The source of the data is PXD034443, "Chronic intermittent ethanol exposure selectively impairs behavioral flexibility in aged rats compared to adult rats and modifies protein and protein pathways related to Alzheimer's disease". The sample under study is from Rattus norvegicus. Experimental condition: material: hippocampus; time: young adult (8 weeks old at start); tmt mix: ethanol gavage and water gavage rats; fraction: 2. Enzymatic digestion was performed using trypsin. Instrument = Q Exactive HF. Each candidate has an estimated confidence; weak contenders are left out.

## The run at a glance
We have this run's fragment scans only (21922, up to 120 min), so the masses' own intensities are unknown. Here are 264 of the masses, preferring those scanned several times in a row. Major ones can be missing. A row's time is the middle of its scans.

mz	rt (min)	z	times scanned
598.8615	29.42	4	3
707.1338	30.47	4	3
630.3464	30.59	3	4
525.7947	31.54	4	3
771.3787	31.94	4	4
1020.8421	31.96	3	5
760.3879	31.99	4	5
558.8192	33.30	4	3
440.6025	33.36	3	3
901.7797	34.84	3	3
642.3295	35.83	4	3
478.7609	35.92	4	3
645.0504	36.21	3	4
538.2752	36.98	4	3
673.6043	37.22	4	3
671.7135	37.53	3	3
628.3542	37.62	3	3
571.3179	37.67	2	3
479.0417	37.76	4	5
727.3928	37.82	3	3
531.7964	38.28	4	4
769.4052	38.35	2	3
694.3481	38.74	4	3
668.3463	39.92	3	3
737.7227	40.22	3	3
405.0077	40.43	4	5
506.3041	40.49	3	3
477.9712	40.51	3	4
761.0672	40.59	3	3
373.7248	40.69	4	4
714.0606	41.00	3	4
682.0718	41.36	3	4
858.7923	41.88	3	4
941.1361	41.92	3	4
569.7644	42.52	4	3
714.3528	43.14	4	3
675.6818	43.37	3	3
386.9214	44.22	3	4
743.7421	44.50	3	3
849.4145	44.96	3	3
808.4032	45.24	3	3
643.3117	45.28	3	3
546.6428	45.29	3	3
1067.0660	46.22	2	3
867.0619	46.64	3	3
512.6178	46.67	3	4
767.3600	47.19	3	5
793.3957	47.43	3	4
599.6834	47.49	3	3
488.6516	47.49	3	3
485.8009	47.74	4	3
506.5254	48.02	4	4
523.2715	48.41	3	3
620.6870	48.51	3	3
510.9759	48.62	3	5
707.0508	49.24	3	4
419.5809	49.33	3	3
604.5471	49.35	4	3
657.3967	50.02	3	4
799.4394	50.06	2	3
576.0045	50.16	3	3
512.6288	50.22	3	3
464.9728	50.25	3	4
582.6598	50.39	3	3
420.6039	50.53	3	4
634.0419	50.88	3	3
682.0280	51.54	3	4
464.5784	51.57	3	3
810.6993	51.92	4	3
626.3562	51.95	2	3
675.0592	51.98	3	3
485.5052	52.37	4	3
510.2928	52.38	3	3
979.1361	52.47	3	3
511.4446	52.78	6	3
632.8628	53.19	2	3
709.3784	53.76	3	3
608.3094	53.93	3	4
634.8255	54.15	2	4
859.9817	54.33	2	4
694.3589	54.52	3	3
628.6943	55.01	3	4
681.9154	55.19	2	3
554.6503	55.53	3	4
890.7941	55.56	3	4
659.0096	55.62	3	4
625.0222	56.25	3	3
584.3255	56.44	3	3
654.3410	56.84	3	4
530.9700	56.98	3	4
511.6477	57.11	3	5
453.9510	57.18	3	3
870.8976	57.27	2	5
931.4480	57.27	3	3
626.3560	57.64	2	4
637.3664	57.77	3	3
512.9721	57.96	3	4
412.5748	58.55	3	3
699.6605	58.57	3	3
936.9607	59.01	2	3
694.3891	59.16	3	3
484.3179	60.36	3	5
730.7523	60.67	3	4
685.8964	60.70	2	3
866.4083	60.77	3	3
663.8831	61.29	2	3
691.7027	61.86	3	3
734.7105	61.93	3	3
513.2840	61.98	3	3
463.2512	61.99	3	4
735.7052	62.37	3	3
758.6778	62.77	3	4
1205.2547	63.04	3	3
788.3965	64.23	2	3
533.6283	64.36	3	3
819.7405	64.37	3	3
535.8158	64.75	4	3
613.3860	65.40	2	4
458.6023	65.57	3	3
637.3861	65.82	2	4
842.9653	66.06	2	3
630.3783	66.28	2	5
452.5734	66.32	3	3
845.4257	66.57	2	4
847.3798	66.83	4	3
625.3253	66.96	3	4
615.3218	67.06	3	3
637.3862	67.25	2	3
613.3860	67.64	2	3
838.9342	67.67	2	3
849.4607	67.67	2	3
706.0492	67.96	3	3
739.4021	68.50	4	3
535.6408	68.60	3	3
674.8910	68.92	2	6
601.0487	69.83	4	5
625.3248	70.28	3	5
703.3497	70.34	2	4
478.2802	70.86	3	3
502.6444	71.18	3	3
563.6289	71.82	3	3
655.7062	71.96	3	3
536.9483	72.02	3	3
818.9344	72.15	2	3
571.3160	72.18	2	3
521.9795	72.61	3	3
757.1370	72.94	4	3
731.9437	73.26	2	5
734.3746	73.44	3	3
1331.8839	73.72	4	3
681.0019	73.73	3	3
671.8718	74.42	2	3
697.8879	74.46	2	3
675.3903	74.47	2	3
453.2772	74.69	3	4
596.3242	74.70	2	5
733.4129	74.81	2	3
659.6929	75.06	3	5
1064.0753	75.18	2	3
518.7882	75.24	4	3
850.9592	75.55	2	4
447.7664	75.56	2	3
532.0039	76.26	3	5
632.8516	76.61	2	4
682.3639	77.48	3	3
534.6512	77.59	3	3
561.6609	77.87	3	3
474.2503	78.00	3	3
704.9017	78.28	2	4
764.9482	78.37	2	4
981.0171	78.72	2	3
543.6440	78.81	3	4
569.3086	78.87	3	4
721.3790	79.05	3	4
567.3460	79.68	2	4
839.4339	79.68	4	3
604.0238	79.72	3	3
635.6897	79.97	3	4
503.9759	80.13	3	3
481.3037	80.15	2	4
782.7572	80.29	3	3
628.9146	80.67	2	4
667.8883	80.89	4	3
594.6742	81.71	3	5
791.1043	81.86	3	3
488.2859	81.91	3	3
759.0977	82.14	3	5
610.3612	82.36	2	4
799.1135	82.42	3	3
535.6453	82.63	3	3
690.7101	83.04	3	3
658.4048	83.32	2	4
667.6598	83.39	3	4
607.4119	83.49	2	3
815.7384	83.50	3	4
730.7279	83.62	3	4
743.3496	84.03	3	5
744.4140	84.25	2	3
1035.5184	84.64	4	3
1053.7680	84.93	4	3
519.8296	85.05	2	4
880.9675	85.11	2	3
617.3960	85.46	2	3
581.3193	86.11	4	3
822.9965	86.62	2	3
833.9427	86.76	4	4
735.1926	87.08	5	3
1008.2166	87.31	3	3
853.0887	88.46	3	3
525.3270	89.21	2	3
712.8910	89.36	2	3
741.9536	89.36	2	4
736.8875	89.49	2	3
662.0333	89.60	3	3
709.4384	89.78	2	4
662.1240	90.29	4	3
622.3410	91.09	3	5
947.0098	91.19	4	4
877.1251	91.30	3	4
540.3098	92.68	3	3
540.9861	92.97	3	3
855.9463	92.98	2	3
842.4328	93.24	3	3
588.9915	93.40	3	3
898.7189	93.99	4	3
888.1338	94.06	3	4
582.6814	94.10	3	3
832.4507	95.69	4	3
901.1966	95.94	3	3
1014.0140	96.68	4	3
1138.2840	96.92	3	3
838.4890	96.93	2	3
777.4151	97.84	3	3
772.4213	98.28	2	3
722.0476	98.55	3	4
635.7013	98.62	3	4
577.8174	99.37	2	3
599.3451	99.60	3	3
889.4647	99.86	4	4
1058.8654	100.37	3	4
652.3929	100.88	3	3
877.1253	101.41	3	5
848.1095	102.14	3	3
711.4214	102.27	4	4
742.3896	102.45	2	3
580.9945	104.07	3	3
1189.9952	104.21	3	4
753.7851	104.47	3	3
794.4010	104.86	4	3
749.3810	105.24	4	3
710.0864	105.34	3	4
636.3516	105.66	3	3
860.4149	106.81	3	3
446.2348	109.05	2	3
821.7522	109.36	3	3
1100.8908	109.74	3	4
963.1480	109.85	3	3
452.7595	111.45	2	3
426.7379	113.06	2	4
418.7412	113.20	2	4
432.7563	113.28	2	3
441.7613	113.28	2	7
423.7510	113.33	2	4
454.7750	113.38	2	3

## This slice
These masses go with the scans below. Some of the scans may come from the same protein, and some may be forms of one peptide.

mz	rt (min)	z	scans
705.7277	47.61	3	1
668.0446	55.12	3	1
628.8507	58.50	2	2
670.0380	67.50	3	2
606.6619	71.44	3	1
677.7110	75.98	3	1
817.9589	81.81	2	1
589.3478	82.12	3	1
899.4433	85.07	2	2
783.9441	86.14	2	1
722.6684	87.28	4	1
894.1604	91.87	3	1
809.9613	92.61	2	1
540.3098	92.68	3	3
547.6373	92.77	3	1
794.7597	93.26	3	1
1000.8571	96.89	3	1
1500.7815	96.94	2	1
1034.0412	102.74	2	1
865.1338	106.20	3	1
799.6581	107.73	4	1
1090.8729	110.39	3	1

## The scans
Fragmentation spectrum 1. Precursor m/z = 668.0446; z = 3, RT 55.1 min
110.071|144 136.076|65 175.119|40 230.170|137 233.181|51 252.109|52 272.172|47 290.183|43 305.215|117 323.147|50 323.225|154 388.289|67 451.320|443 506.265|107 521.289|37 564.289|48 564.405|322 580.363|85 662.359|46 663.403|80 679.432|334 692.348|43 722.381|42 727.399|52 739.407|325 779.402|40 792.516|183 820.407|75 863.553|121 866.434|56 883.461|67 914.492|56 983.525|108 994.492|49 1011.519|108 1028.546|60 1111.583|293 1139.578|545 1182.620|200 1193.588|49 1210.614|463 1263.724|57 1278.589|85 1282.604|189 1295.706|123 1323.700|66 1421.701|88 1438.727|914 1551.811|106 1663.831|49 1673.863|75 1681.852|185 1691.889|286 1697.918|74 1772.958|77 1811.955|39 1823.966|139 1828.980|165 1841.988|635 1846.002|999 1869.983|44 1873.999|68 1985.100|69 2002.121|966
Putative IDs:
1. [+304.2071]-RYDGSQQALDLK[+304.2071] | 99%
Marked peaks:
mz,ion
136.08,imm(Y)
305.22,intact tag
451.32,y1
506.27,b6^2
564.41,y2
662.36,b9^2
679.43,y3
722.38,b3-NH3
739.41,b3
779.40,b4-NH3
792.52,y4
863.55,y5
866.43,b5-NH3
883.46,b5
983.53,a6
994.49,b6-NH3
1011.52,b6
1111.58,a7
1139.58,b7
1182.62,a8
1193.59,b8-NH3
1210.61,b8
1263.72,y9
1295.71,a9
1323.70,b9
1421.70,b10-NH3
1438.73,b10
1551.81,b11
2002.12,precursor

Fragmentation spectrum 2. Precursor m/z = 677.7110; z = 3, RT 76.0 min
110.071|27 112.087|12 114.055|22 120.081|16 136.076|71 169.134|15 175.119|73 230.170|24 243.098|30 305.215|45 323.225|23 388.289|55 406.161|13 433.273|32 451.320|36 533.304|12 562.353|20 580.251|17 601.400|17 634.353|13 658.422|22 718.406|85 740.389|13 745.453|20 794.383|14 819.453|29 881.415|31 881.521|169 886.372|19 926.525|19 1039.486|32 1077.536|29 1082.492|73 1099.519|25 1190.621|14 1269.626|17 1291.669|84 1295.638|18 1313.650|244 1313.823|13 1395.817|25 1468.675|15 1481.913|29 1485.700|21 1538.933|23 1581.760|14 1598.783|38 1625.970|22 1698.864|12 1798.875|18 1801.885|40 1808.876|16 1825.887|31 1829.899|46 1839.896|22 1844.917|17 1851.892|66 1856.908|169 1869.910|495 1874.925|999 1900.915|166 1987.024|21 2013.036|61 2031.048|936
Putative IDs:
1. [+42.0106]-AEYSGPAK[+304.2071]PTLALNPR | 90%
Marked peaks:
mz,ion
112.09,imm(R-NH3)
114.06,b1
136.08,imm(Y)
175.12,y1
243.10,b2
305.22,intact tag
406.16,b3
881.52,y8
1313.82,y9
1481.91,y11
1538.93,y12
1625.97,y13

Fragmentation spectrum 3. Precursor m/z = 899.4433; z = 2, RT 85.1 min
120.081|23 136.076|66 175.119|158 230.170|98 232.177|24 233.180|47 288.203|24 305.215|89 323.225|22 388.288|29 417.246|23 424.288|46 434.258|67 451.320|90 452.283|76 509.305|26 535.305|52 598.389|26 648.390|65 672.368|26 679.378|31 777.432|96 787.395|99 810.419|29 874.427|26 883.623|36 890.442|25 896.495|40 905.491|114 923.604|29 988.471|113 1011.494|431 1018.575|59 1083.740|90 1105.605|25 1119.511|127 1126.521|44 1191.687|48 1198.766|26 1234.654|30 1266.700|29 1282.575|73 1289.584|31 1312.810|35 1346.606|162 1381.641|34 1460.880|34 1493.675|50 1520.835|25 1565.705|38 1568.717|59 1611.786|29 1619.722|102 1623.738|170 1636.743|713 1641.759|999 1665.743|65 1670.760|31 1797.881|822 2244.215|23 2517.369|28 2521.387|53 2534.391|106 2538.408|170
Putative IDs:
1. [+304.2071]-FGYDSNMYVLER | 99%
Marked peaks:
mz,ion
120.08,imm(F)
136.08,imm(Y)
175.12,y1
305.22,intact tag
417.25,y3
424.29,a1
452.28,b1
509.31,b2
672.37,b3
679.38,y5
787.40,b4
810.42,y6
874.43,b5
890.44,precursor-H2O^2
988.47,b6
1011.49,y8
1119.51,b7
1126.52,y9
1282.58,b8
1289.58,y10
1346.61,y11
1381.64,b9
1797.88,precursor
Further peaks fit a co-eluting peptide: [+304.2071]-ETLEQLSEFNDSLK[+304.2071]K[+304.2071], 3+, precursor 898.51. Ions: y1 451.32, b2 535.31, b3 648.39, b4 777.43, y2 883.62, b5 905.49, b6 1018.58, y4 1083.74, b7 1105.61, y5 1198.77, b8 1234.65, y6 1312.81

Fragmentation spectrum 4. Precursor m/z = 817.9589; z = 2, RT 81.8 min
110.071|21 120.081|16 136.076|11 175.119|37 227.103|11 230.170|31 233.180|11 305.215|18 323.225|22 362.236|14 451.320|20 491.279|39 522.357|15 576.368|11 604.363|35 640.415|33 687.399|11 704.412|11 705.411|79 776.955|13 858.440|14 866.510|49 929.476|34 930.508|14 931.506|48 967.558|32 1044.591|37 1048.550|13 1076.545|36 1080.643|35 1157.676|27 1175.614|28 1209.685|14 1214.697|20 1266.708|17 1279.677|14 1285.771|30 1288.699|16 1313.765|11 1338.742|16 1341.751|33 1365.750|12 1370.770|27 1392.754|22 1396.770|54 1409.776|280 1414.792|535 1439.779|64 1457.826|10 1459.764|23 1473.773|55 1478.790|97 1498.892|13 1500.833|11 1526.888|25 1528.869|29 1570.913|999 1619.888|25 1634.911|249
Putative IDs:
1. [+304.2071]-GEITPELLGVM[+15.9949]R | 90%
Marked peaks:
mz,ion
175.12,y1
305.22,intact tag
362.24,b1
491.28,b2
576.37,a3
604.36,b3
640.42,y6-CH4SO
687.40,b4-H2O
704.41,y6
705.41,b4
866.51,y8-CH4SO
930.51,y8
931.51,b6
967.56,y9-CH4SO
1044.59,b7
1080.64,y10-CH4SO
1157.68,b8
1209.69,y11-CH4SO
1214.70,b9
1285.77,a10
1313.77,b10
1634.91,precursor

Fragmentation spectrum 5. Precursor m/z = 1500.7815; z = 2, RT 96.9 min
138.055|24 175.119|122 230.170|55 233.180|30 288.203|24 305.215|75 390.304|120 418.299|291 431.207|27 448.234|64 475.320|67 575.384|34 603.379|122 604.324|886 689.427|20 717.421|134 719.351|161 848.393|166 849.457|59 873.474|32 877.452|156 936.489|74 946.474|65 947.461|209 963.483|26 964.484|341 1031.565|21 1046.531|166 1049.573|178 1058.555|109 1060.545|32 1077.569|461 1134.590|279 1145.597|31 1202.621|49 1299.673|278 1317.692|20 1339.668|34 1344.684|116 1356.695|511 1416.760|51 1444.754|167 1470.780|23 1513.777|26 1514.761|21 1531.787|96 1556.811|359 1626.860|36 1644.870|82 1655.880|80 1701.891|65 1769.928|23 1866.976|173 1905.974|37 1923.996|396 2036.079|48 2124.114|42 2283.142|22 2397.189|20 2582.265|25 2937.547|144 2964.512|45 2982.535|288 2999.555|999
Putative IDs:
1. [+304.2071]-IGQNC[+57.0215]SIGPNVSLGPGVVVEDGVC[+57.0215]IR | 99%
Marked peaks:
mz,ion
175.12,y1
288.20,y2
305.22,intact tag
390.30,a1
418.30,b1
431.21,y3-NH3
448.23,y3
475.32,b2
575.38,a3
603.38,b3
604.32,y5
689.43,a4
717.42,b4
719.35,y6
848.39,y7
849.46,a5
877.45,b5
936.49,a6
946.47,b6-H2O
947.46,y8
964.48,b6
1046.53,y9
1049.57,a7
1060.55,b7-NH3
1077.57,b7
1134.59,b8
1145.60,y10
1202.62,y11
1299.67,y12
1339.67,y13-NH3
1356.70,y13
1416.76,a11
1444.75,b11
1513.78,b12-H2O
1514.76,b12-NH3
1531.79,b12
1556.81,y15
1626.86,b13-H2O
1644.87,b13
1655.88,y16
1701.89,b14
1769.93,y17
1866.98,y18
1905.97,y19-H2O
1924.00,y19
2036.08,b18-H2O
2124.11,y21

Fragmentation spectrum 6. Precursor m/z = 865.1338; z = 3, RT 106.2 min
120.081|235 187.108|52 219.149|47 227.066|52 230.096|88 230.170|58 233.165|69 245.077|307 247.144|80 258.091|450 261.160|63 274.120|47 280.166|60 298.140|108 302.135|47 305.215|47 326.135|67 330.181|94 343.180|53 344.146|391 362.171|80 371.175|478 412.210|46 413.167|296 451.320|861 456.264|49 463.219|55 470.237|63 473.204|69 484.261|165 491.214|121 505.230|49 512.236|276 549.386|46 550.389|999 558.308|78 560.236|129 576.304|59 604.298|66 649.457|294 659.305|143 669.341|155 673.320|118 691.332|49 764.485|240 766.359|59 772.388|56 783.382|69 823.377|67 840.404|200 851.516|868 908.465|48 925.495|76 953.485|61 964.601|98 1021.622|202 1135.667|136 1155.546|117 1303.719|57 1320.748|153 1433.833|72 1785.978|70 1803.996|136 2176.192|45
Putative IDs:
1. EDVFLSVPC[+57.0215]ILGQNGISDVVK[+304.2071] | 99%
Marked peaks:
mz,ion
120.08,imm(F)
187.11,internal-SV
219.15,internal-VF-CO
227.07,b2-H2O
230.10,internal-PC[+57.0215]-CO
233.17,internal-FL-CO
245.08,b2
247.14,internal-VF
258.09,internal-PC[+57.0215]
261.16,internal-FL
302.14,internal-SDV
305.22,intact tag
326.14,b3-H2O
344.15,b3
362.17,internal-DVF
371.18,internal-PC[+57.0215]I
451.32,y1
463.22,a4
473.20,b4-H2O
484.26,internal-PC[+57.0215]IL
491.21,b4
550.39,y2
576.30,a5
604.30,b5
649.46,y3
669.34,internal-PC[+57.0215]ILGQ
673.32,b6-H2O
691.33,b6
764.49,y4
772.39,b7-H2O
851.52,y5
964.60,y6
1021.62,y7
1135.67,y8
1303.72,y10-NH3
1320.75,y10
1433.83,y11
1785.98,y14-H2O
1804.00,y14

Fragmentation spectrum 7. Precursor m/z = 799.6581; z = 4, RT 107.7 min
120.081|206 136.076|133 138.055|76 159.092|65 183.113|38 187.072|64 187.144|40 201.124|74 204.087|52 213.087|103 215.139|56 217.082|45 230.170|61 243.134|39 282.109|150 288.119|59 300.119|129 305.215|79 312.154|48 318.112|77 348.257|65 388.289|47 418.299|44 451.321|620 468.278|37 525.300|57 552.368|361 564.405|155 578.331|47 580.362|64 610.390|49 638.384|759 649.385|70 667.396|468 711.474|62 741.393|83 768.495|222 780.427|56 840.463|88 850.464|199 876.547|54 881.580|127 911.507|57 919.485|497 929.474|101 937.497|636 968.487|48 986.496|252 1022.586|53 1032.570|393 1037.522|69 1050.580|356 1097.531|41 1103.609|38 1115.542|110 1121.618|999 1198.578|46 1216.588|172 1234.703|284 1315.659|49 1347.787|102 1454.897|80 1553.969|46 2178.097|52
Putative IDs:
1. [+304.2071]-YGLPDSLAILSEMGEVTEGMMDTK[+304.2071] | 99%
Marked peaks:
mz,ion
136.08,imm(Y)
183.11,internal-SL-H2O
187.07,internal-GE
201.12,internal-SL
213.09,internal-PD
217.08,internal-SE
282.11,internal-PDS-H2O
288.12,internal-TEG
300.12,internal-PDS
305.22,intact tag
318.11,internal-EMG
451.32,y1
468.28,b1
525.30,b2
552.37,y2
610.39,a3
638.38,b3
649.39,y3-H2O
667.40,y3
780.43,y4-H2O
850.46,b5
919.49,b6-H2O
929.47,y5
937.50,b6
968.49,y6-H2O
986.50,y6
1022.59,a7
1032.57,b7-H2O
1050.58,b7
1097.53,y7-H2O
1103.61,b8-H2O
1115.54,y7
1121.62,b8
1198.58,y8-H2O
1216.59,y8
1234.70,b9
1315.66,y9
1347.79,b10

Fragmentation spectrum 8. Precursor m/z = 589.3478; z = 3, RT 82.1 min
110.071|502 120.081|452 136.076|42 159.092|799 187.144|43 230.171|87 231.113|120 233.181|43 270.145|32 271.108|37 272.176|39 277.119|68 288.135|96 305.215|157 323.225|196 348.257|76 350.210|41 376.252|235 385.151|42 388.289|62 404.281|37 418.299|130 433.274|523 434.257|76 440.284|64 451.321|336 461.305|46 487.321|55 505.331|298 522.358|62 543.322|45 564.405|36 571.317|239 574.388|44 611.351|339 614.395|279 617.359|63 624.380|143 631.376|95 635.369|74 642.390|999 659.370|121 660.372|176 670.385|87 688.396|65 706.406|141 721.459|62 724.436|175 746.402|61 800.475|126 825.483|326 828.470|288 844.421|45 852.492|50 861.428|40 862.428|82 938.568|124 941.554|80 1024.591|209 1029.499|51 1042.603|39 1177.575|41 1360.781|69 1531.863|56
Putative IDs:
1. [+304.2071]-LSHWLTLC[+57.0215]K[+304.2071] | 99%
Marked peaks:
mz,ion
110.07,imm(H)
159.09,imm(W)
305.22,intact tag
418.30,b1
451.32,y1
487.32,b2-H2O
505.33,b2
611.35,y2
614.40,a3
624.38,b3-H2O
642.39,b3
724.44,y3
800.48,a4
825.48,y4
828.47,b4
938.57,y5
941.55,b5
1024.59,b6-H2O
1042.60,b6

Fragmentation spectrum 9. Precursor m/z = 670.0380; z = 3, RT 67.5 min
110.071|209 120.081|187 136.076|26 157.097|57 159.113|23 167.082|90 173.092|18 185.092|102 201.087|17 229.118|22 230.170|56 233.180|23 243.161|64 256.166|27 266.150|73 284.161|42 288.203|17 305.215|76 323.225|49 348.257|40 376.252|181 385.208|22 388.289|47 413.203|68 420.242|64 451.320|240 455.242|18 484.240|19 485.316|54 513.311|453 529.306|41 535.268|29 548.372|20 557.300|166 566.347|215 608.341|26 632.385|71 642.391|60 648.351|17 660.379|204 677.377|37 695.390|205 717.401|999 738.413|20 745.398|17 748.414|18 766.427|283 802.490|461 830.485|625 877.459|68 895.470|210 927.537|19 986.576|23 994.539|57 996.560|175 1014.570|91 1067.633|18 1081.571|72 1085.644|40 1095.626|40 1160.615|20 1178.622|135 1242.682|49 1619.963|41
Putative IDs:
1. [+304.2071]-AHFGLPSVEAEDK[+304.2071] | 99%
Marked peaks:
mz,ion
110.07,imm(H)
120.08,imm(F)
157.10,internal-PS-CO
167.08,internal-PS-H2O
173.09,internal-EA-CO
185.09,internal-PS
201.09,internal-EA
229.12,internal-VE
266.15,internal-PSV-H2O
284.16,internal-PSV
305.22,intact tag
348.26,a1
376.25,b1
413.20,internal-PSVE
451.32,y1
455.24,internal-HFGL
484.24,internal-PSVEA
485.32,a2
513.31,b2
566.35,y2
632.39,a3
648.35,b10-H2O^2
660.38,b3
677.38,y3-H2O
695.39,y3
717.40,b4
748.41,y4-H2O
766.43,y4
802.49,a5
830.49,b5
877.46,y5-H2O
895.47,y5
927.54,b6
986.58,a7
994.54,y6
996.56,b7-H2O
1014.57,b7
1081.57,y7
1095.63,b8-H2O
1160.62,y8-H2O
1178.62,y8
1242.68,b9

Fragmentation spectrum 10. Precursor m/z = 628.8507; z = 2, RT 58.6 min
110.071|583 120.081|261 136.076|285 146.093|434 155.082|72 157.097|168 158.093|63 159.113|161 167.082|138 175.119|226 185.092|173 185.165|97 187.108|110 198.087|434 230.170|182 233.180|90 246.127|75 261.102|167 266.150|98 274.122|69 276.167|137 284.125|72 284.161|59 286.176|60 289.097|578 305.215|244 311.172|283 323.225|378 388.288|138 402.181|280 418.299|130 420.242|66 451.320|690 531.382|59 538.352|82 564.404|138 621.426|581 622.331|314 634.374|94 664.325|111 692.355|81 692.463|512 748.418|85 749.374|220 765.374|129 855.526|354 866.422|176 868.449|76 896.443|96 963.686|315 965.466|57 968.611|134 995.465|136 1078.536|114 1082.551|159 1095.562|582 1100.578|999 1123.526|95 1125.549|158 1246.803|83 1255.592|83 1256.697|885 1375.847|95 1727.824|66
Putative IDs: unknown

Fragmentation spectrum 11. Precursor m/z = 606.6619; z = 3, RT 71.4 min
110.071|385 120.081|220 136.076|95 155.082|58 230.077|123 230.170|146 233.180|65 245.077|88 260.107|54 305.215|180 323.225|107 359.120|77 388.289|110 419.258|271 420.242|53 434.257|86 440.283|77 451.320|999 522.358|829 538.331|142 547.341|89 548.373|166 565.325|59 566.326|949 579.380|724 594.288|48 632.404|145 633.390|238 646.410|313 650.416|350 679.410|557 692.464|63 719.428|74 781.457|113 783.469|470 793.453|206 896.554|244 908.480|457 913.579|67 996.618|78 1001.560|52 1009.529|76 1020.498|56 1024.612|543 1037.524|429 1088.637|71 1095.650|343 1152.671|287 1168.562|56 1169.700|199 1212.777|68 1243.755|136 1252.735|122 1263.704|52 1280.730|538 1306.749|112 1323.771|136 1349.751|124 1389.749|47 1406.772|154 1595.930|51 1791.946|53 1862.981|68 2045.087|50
Putative IDs:
1. [+304.2071]-NFINDEMQAK[+304.2071] | 99%
Marked peaks:
mz,ion
120.08,imm(F)
230.08,internal-ND
245.08,internal-DE
260.11,internal-MQ
305.22,intact tag
359.12,internal-NDE
419.26,b1
451.32,y1
522.36,y2
538.33,a2
566.33,b2
632.40,y3-H2O
633.39,y3-NH3
650.42,y3
679.41,b3
781.46,y4
793.45,b4
908.48,b5
1009.53,a6
1020.50,b6-NH3
1037.52,b6
1168.56,b7

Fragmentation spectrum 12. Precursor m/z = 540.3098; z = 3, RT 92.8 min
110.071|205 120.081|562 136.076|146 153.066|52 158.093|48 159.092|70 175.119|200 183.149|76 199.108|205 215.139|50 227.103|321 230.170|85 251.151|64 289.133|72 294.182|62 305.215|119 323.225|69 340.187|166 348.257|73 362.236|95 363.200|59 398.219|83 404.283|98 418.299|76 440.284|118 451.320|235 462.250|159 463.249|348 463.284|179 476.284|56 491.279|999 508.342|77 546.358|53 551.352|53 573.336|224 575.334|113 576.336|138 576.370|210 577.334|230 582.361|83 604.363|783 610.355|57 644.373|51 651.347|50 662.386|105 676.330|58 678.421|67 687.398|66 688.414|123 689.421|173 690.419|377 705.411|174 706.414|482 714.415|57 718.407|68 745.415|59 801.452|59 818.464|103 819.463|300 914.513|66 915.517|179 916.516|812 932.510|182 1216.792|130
Compared with scan 4, the neutral mass is about 16.00 Da lighter. The peaks in common include that scan's b1, b2, b3, b4 and y1. Moved by the same mass: scan 4's y6 to 688.41, y8 to 914.51.
Putative IDs:
1. [+304.2071]-GEITPELLGVMR | 99%
Marked peaks:
mz,ion
158.09,y1-NH3
175.12,y1
289.13,y2-NH3
305.22,intact tag
340.19,internal-PEL
362.24,b1
462.25,y4
463.28,a2
491.28,b2
575.33,y5
576.37,a3
604.36,b3
687.40,b4-H2O
688.41,y6
705.41,b4
914.51,y8

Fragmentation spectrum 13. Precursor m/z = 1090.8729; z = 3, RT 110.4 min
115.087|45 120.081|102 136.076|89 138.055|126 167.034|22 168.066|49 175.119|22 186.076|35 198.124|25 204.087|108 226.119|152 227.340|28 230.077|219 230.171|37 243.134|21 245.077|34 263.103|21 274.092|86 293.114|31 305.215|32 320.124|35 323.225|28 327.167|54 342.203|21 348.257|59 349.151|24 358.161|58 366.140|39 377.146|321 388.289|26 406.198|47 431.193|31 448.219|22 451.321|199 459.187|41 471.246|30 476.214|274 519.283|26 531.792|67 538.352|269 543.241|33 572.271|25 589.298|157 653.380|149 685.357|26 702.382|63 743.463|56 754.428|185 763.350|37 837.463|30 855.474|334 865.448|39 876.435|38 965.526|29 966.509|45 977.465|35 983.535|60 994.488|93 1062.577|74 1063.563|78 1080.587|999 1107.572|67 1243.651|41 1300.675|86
Putative IDs:
1. DNFVIIYELLDELMDFGYPQTTDSK[+304.2071] | 99%
Marked peaks:
mz,ion
120.08,imm(F)
136.08,imm(Y)
198.12,internal-PQ-CO
226.12,internal-PQ
230.08,b2
243.13,internal-EL
245.08,internal-DE
263.10,internal-DF
293.11,internal-YE
305.22,intact tag
320.12,internal-DFG
327.17,internal-PQT
342.20,internal-LLD
349.15,a3
358.16,internal-LDE
377.15,b3
406.20,internal-IYE
448.22,a4
451.32,y1
459.19,b4-NH3
471.25,internal-ELLD
476.21,b4
519.28,internal-IIYE
531.79,y7-H2O^2
538.35,y2
543.24,internal-PQTTD
572.27,b5-NH3
589.30,b5
653.38,y3
685.36,b6-NH3
702.38,b6
754.43,y4
837.46,y5-H2O
855.47,y5
865.45,b7
965.53,y6-H2O
966.51,y6-NH3
977.47,b8-NH3
983.54,y6
994.49,b8
1062.58,y7-H2O
1063.56,y7-NH3
1080.59,y7
1107.57,b9
1243.65,y8
1300.68,y9

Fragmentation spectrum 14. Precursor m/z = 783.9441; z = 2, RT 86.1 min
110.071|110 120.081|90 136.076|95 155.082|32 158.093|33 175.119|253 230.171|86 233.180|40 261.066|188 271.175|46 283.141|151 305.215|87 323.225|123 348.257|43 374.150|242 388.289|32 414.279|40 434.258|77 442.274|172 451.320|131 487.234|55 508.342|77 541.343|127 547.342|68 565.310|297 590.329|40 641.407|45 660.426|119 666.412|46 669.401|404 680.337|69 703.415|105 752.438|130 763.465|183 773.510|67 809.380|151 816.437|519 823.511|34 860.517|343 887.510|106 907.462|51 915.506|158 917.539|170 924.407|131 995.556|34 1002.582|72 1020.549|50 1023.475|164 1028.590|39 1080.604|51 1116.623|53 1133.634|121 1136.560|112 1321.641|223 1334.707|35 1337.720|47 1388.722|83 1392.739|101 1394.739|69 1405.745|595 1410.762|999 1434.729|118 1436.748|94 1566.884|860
Putative IDs:
1. [+304.2071]-ELLLNDNYLR | 99%
Marked peaks:
mz,ion
136.08,imm(Y)
158.09,y1-NH3
175.12,y1
271.18,y2-NH3
305.22,intact tag
434.26,b1
547.34,b2
565.31,y4
660.43,b3
680.34,y5
773.51,b4
907.46,y7
1002.58,b6
1020.55,y8
1116.62,b7
1133.63,y9
1566.88,precursor

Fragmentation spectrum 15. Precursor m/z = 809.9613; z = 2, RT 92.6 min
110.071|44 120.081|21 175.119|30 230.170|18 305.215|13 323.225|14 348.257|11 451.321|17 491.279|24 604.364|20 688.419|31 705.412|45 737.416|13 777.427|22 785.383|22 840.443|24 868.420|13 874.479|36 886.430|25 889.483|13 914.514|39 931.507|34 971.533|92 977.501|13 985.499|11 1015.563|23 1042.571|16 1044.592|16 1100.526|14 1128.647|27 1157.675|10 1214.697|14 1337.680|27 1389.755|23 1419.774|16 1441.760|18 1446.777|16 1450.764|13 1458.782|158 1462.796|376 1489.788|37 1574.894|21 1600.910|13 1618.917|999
The same neutral mass as scan 12, in a different charge state and at about the same time. The peaks in common include that scan's b2, b3, b4, y1, y6 and y8.
Putative IDs:
1. [+304.2071]-GEITPELLGVMR | 90%
Marked peaks:
mz,ion
175.12,y1
305.22,intact tag
491.28,b2
604.36,b3
688.42,y6
705.41,b4
914.51,y8
931.51,b6
1015.56,y9
1044.59,b7
1128.65,y10
1157.68,b8
1214.70,b9
1618.92,precursor

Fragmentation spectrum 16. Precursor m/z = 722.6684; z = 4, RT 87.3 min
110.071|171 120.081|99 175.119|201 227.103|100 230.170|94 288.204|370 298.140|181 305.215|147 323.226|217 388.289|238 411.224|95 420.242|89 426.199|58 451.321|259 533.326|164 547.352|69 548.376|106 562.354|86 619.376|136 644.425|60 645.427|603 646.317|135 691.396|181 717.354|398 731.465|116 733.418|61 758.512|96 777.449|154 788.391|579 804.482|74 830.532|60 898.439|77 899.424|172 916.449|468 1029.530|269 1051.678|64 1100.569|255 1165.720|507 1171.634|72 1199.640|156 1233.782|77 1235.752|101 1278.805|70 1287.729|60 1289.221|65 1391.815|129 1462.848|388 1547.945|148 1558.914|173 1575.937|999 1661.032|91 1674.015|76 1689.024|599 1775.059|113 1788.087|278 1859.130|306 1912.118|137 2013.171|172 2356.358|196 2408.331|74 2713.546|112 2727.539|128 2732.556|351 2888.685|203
Putative IDs:
1. NK[+304.2071]GEK[+304.2071]PEALIVALQAANEDLR | 99%
Marked peaks:
mz,ion
175.12,y1
227.10,internal-PE
288.20,y2
298.14,internal-PEA
305.22,intact tag
411.22,internal-PEAL
547.35,b2
562.35,internal-EK[+304.2071]
619.38,internal-K[+304.2071]GE
646.32,y5
717.35,y6
733.42,b4
788.39,y7
898.44,y8-H2O
899.42,y8-NH3
916.45,y8
1029.53,y9
1051.68,internal-K[+304.2071]GEK[+304.2071]
1100.57,y10
1165.72,b5
1199.64,y11
1391.82,b7
1462.85,b8
1547.95,a9
1558.91,b9-NH3
1575.94,b9
1661.03,a10
1689.02,b10
1788.09,b11
1859.13,b12
2713.55,b20

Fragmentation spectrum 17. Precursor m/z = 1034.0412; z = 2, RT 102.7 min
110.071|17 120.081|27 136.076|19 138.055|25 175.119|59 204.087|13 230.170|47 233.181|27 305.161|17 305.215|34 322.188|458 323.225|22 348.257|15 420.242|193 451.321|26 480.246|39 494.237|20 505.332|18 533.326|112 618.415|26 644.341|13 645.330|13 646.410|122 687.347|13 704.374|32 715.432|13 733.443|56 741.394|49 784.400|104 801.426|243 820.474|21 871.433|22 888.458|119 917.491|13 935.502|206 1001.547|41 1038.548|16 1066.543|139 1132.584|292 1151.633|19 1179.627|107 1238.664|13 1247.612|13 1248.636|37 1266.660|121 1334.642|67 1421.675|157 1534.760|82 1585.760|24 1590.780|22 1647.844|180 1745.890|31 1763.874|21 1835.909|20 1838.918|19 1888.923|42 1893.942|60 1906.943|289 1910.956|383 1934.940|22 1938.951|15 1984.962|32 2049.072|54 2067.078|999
Putative IDs:
1. [+304.2071]-DLLSSDMISPPLGDFR | 99%
Marked peaks:
mz,ion
120.08,imm(F)
175.12,y1
305.16,y2-NH3
305.22,intact tag
322.19,y2
420.24,b1
480.25,internal-PPLGD
494.24,y4
505.33,a2
533.33,b2
618.42,a3
646.41,b3
687.35,y6-NH3
704.37,y6
715.43,b4-H2O
733.44,b4
784.40,y7-NH3
801.43,y7
820.47,b5
871.43,y8-NH3
888.46,y8
917.49,b6-H2O
935.50,b6
1001.55,y9
1038.55,a7
1066.54,b7
1132.58,y10
1151.63,a8
1179.63,b8
1238.66,a9
1247.61,y11
1266.66,b9
1334.64,y12
1421.68,y13
1534.76,y14
1647.84,y15
1745.89,b14
2067.08,precursor

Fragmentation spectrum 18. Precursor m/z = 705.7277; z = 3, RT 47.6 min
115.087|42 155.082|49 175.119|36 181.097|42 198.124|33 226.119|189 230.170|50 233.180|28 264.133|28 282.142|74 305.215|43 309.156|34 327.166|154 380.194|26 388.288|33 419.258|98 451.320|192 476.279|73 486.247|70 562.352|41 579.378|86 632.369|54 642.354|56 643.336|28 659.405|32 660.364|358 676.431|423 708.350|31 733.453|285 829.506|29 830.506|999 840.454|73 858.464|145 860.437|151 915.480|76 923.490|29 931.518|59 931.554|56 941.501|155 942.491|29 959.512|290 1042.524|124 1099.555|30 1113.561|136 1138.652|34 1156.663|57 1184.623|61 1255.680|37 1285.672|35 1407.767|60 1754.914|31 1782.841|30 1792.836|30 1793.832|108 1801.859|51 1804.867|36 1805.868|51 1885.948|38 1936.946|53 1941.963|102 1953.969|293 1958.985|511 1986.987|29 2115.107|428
Putative IDs:
1. [+304.2071]-NGPSPTTPQTPGPQK[+304.2071] | 99%
Marked peaks:
mz,ion
155.08,internal-GP
198.12,internal-PQ-CO
226.12,internal-PQ
305.22,intact tag
309.16,internal-TPQ-H2O
327.17,internal-TPQ
380.19,internal-PGPQ
419.26,b1
451.32,y1
476.28,b2
562.35,y2-NH3
579.38,y2
632.37,a4
642.35,b4-H2O
643.34,b4-NH3
659.41,y3-NH3
660.36,b4
676.43,y3
733.45,y4
830.51,y5
840.45,b6-H2O
858.46,b6
931.52,a7
931.55,y6
941.50,b7-H2O
942.49,b7-NH3
959.51,b7
1138.65,y8-H2O
1156.66,y8
1184.62,b9
1285.67,b10
Further peaks fit a co-eluting peptide: [+304.2071]-NSSDK[+304.2071]DQSLGNWR, 3+, precursor 705.71. Ions: y1 175.12, b4 708.35, y7 860.44, b6 1255.68, y9 1407.77, b11 1754.91

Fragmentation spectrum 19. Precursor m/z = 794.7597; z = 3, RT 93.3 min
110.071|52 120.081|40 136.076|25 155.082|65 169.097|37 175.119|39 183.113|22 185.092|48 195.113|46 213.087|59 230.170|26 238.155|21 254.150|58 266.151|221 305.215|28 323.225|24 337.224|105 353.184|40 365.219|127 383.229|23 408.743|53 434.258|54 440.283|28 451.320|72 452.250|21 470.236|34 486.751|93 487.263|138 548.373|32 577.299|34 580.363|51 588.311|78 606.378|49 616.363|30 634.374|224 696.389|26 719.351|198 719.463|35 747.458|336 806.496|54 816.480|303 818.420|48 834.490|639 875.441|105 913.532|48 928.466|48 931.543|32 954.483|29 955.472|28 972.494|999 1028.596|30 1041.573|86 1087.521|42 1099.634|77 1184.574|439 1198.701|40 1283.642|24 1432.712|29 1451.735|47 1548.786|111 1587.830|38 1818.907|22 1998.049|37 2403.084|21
Putative IDs:
1. [+304.2071]-ESLLSPPAVPDPGVMTPGSAR | 99%
Marked peaks:
mz,ion
155.08,internal-PG
169.10,internal-PA
175.12,y1
185.09,internal-SP
195.11,internal-PP
213.09,internal-PD
254.15,internal-PGV
266.15,internal-PPA
305.22,intact tag
353.18,internal-SPPA
365.22,internal-PPAV
434.26,b1
470.24,y5-NH3
486.75,y10^2
487.26,y5
577.30,internal-PPAVPD
588.31,y6
606.38,a3
616.36,b3-H2O
634.37,b3
719.35,y7
719.46,a4
747.46,b4
806.50,a5
816.48,b5-H2O
818.42,y8
834.49,b5
875.44,y9
913.53,b6-H2O
931.54,b6
954.48,y10-H2O
955.47,y10-NH3
972.49,y10
1028.60,b7
1087.52,y11
1099.63,b8
1184.57,y12
1198.70,b9
1283.64,y13
1451.74,y15
1548.79,y16

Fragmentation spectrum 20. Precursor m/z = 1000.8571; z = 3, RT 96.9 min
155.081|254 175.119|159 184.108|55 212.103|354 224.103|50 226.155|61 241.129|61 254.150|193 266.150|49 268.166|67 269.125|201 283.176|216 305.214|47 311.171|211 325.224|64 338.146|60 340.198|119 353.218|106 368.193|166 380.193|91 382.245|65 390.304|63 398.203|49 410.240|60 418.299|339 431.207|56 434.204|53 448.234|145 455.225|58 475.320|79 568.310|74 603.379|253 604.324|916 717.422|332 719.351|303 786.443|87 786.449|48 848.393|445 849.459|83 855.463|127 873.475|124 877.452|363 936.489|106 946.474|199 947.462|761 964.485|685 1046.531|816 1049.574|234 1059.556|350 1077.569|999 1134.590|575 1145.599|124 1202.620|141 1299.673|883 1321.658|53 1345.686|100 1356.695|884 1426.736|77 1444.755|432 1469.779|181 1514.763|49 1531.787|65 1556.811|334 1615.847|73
The same neutral mass as scan 5, in a different charge state and at about the same time. The peaks in common include that scan's y7, y8, y9, y10, y11, y12, y13 and y15.
Putative IDs:
1. [+304.2071]-IGQNC[+57.0215]SIGPNVSLGPGVVVEDGVC[+57.0215]IR | 99%
Marked peaks:
mz,ion
155.08,internal-GP
175.12,y1
184.11,internal-PN-CO
212.10,internal-PN
254.15,internal-PGV
268.17,internal-IGP
269.13,internal-GPN
305.21,intact tag
311.17,internal-PNV
353.22,internal-PGVV
368.19,internal-GPNV
390.30,a1
398.20,internal-PNVS
418.30,b1
431.21,y3-NH3
448.23,y3
475.32,b2
568.31,internal-PNVSLG
603.38,b3
604.32,y5
717.42,b4
719.35,y6
848.39,y7
849.46,a5
877.45,b5
936.49,a6
946.47,b6-H2O
947.46,y8
964.49,b6
1046.53,y9
1049.57,a7
1059.56,b7-H2O
1077.57,b7
1134.59,b8
1145.60,y10
1202.62,y11
1299.67,y12
1345.69,b10
1356.70,y13
1426.74,b11-H2O
1444.76,b11
1469.78,y14
1514.76,b12-NH3
1531.79,b12
1556.81,y15

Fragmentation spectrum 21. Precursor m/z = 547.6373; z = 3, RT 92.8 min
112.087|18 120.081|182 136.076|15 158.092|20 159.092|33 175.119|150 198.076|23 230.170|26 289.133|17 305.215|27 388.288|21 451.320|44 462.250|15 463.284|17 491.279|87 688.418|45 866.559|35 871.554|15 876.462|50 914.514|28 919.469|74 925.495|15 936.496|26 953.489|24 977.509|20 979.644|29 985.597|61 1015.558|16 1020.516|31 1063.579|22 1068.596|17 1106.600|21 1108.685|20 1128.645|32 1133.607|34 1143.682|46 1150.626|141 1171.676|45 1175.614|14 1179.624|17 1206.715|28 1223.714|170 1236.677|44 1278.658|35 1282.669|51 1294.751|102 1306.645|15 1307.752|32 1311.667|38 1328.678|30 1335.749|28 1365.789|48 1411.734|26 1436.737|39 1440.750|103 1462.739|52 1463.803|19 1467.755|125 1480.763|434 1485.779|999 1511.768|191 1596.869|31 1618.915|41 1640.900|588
Against scan 15, this peptide measures about 21.98 Da heavier. The peaks in common include scan 15's b2, y1 and y6. Shifted by that mass: scan 15's b6 to 953.49, b9 to 1236.68, y8 to 936.50, y10 to 1150.63.
Putative IDs:
1. [+304.2071]-GEITPELLGVMR with a sodium ion in place of a proton (+21.982 Da) (unlocalised) | 90%
Marked peaks:
mz,ion
112.09,imm(R-NH3)
158.09,y1-NH3
175.12,y1
289.13,y2-NH3
305.22,intact tag
462.25,y4
463.28,a2
491.28,b2
688.42,y6
919.47,y8-NH3
925.50,a6
936.50,y8
953.49,b6
1020.52,y9-NH3
1133.61,y10-NH3
1150.63,y10
1236.68,b9
1307.75,a10
1335.75,b10
1640.90,precursor

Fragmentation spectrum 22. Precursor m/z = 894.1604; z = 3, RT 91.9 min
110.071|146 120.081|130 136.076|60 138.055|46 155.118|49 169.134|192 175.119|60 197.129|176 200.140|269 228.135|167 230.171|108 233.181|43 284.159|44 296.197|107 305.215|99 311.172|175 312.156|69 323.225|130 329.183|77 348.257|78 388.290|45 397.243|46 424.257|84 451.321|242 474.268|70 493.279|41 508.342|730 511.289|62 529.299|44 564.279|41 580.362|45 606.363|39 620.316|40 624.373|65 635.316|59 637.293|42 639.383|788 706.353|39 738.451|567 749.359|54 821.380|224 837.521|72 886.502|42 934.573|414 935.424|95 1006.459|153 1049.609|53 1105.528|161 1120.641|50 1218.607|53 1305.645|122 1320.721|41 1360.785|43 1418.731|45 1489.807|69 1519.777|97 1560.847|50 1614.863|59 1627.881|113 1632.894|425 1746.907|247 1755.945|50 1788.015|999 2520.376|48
Putative IDs:
1. NITLSLVANPSHLEAADPVVMGK[+304.2071] | 99%
Marked peaks:
mz,ion
110.07,imm(H)
169.13,internal-PV-CO
197.13,internal-PV
200.14,a2
228.14,b2
296.20,internal-PVV
305.22,intact tag
311.17,b3-H2O
312.16,b3-NH3
329.18,b3
424.26,b4-H2O
451.32,y1
508.34,y2
511.29,b5-H2O
529.30,b5
564.28,internal-PSHLE
624.37,b6-H2O
635.32,internal-PSHLEA
639.38,y3
738.45,y4
837.52,y5
934.57,y6
1049.61,y7
1120.64,y8
1320.72,y10
1489.81,b14
1560.85,b15
1614.86,b16-NH3
1746.91,b17

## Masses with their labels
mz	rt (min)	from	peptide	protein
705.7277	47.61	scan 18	[+304.2071]-NGPSPTTPQTPGPQK[+304.2071]	Cep170b
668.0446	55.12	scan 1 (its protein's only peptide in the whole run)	[+304.2071]-RYDGSQQALDLK[+304.2071]	Nxf1 (rests on one peptide)
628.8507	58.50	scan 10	unassigned	-
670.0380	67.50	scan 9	[+304.2071]-AHFGLPSVEAEDK[+304.2071]	Ap1m1
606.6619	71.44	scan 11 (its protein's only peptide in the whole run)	[+304.2071]-NFINDEMQAK[+304.2071]	Pcmtd1 (rests on one peptide)
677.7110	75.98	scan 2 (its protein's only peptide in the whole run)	[+42.0106]-AEYSGPAK[+304.2071]PTLALNPR	Nifk (rests on one peptide)
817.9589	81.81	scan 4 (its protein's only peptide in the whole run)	[+304.2071]-GEITPELLGVM[+15.9949]R	Gnaz (rests on one peptide)
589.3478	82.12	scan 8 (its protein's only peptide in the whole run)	[+304.2071]-LSHWLTLC[+57.0215]K[+304.2071]	Heatr5b (rests on one peptide)
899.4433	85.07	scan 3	[+304.2071]-FGYDSNMYVLER	Cep170b
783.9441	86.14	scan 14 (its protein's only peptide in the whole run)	[+304.2071]-ELLLNDNYLR	Cnot6l (rests on one peptide)
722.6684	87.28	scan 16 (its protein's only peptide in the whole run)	NK[+304.2071]GEK[+304.2071]PEALIVALQAANEDLR	Jakmip2 (rests on one peptide)
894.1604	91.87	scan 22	NITLSLVANPSHLEAADPVVMGK[+304.2071]	Ogdh
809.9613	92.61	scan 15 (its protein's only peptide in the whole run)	[+304.2071]-GEITPELLGVMR	Gnaz (rests on one peptide)
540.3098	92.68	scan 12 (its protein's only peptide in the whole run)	[+304.2071]-GEITPELLGVMR	Gnaz (rests on one peptide)
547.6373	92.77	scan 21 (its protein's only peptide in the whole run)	[+304.2071]-GEITPELLGVMR plus a sodium ion in place of a proton (+21.982 Da), site not determined	Gnaz (rests on one peptide)
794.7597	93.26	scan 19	[+304.2071]-ESLLSPPAVPDPGVMTPGSAR	Cep170b
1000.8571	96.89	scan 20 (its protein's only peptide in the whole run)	[+304.2071]-IGQNC[+57.0215]SIGPNVSLGPGVVVEDGVC[+57.0215]IR	Gmppb (rests on one peptide)
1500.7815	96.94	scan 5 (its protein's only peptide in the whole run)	[+304.2071]-IGQNC[+57.0215]SIGPNVSLGPGVVVEDGVC[+57.0215]IR	Gmppb (rests on one peptide)
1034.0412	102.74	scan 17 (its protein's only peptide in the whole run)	[+304.2071]-DLLSSDMISPPLGDFR	Cdc42ep2 (rests on one peptide)
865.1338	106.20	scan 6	EDVFLSVPC[+57.0215]ILGQNGISDVVK[+304.2071]	Ldha
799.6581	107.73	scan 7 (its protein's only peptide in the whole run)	[+304.2071]-YGLPDSLAILSEMGEVTEGMMDTK[+304.2071]	Ccdc47 (rests on one peptide)
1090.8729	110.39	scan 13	DNFVIIYELLDELMDFGYPQTTDSK[+304.2071]	Ap1m1

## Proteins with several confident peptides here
- Scans 3, 18 and 19: 3 peptides of Centrosomal protein 170B (Cep170b, D4A1G8). These scans cover residues 89-100 and 962-997 of its 1575 residues.
- Scans 9 and 13: 2 peptides of AP-1 complex subunit mu-1 (Ap1m1, Q32Q06). These scans cover residues 105-129 and 358-370 of its 423 residues.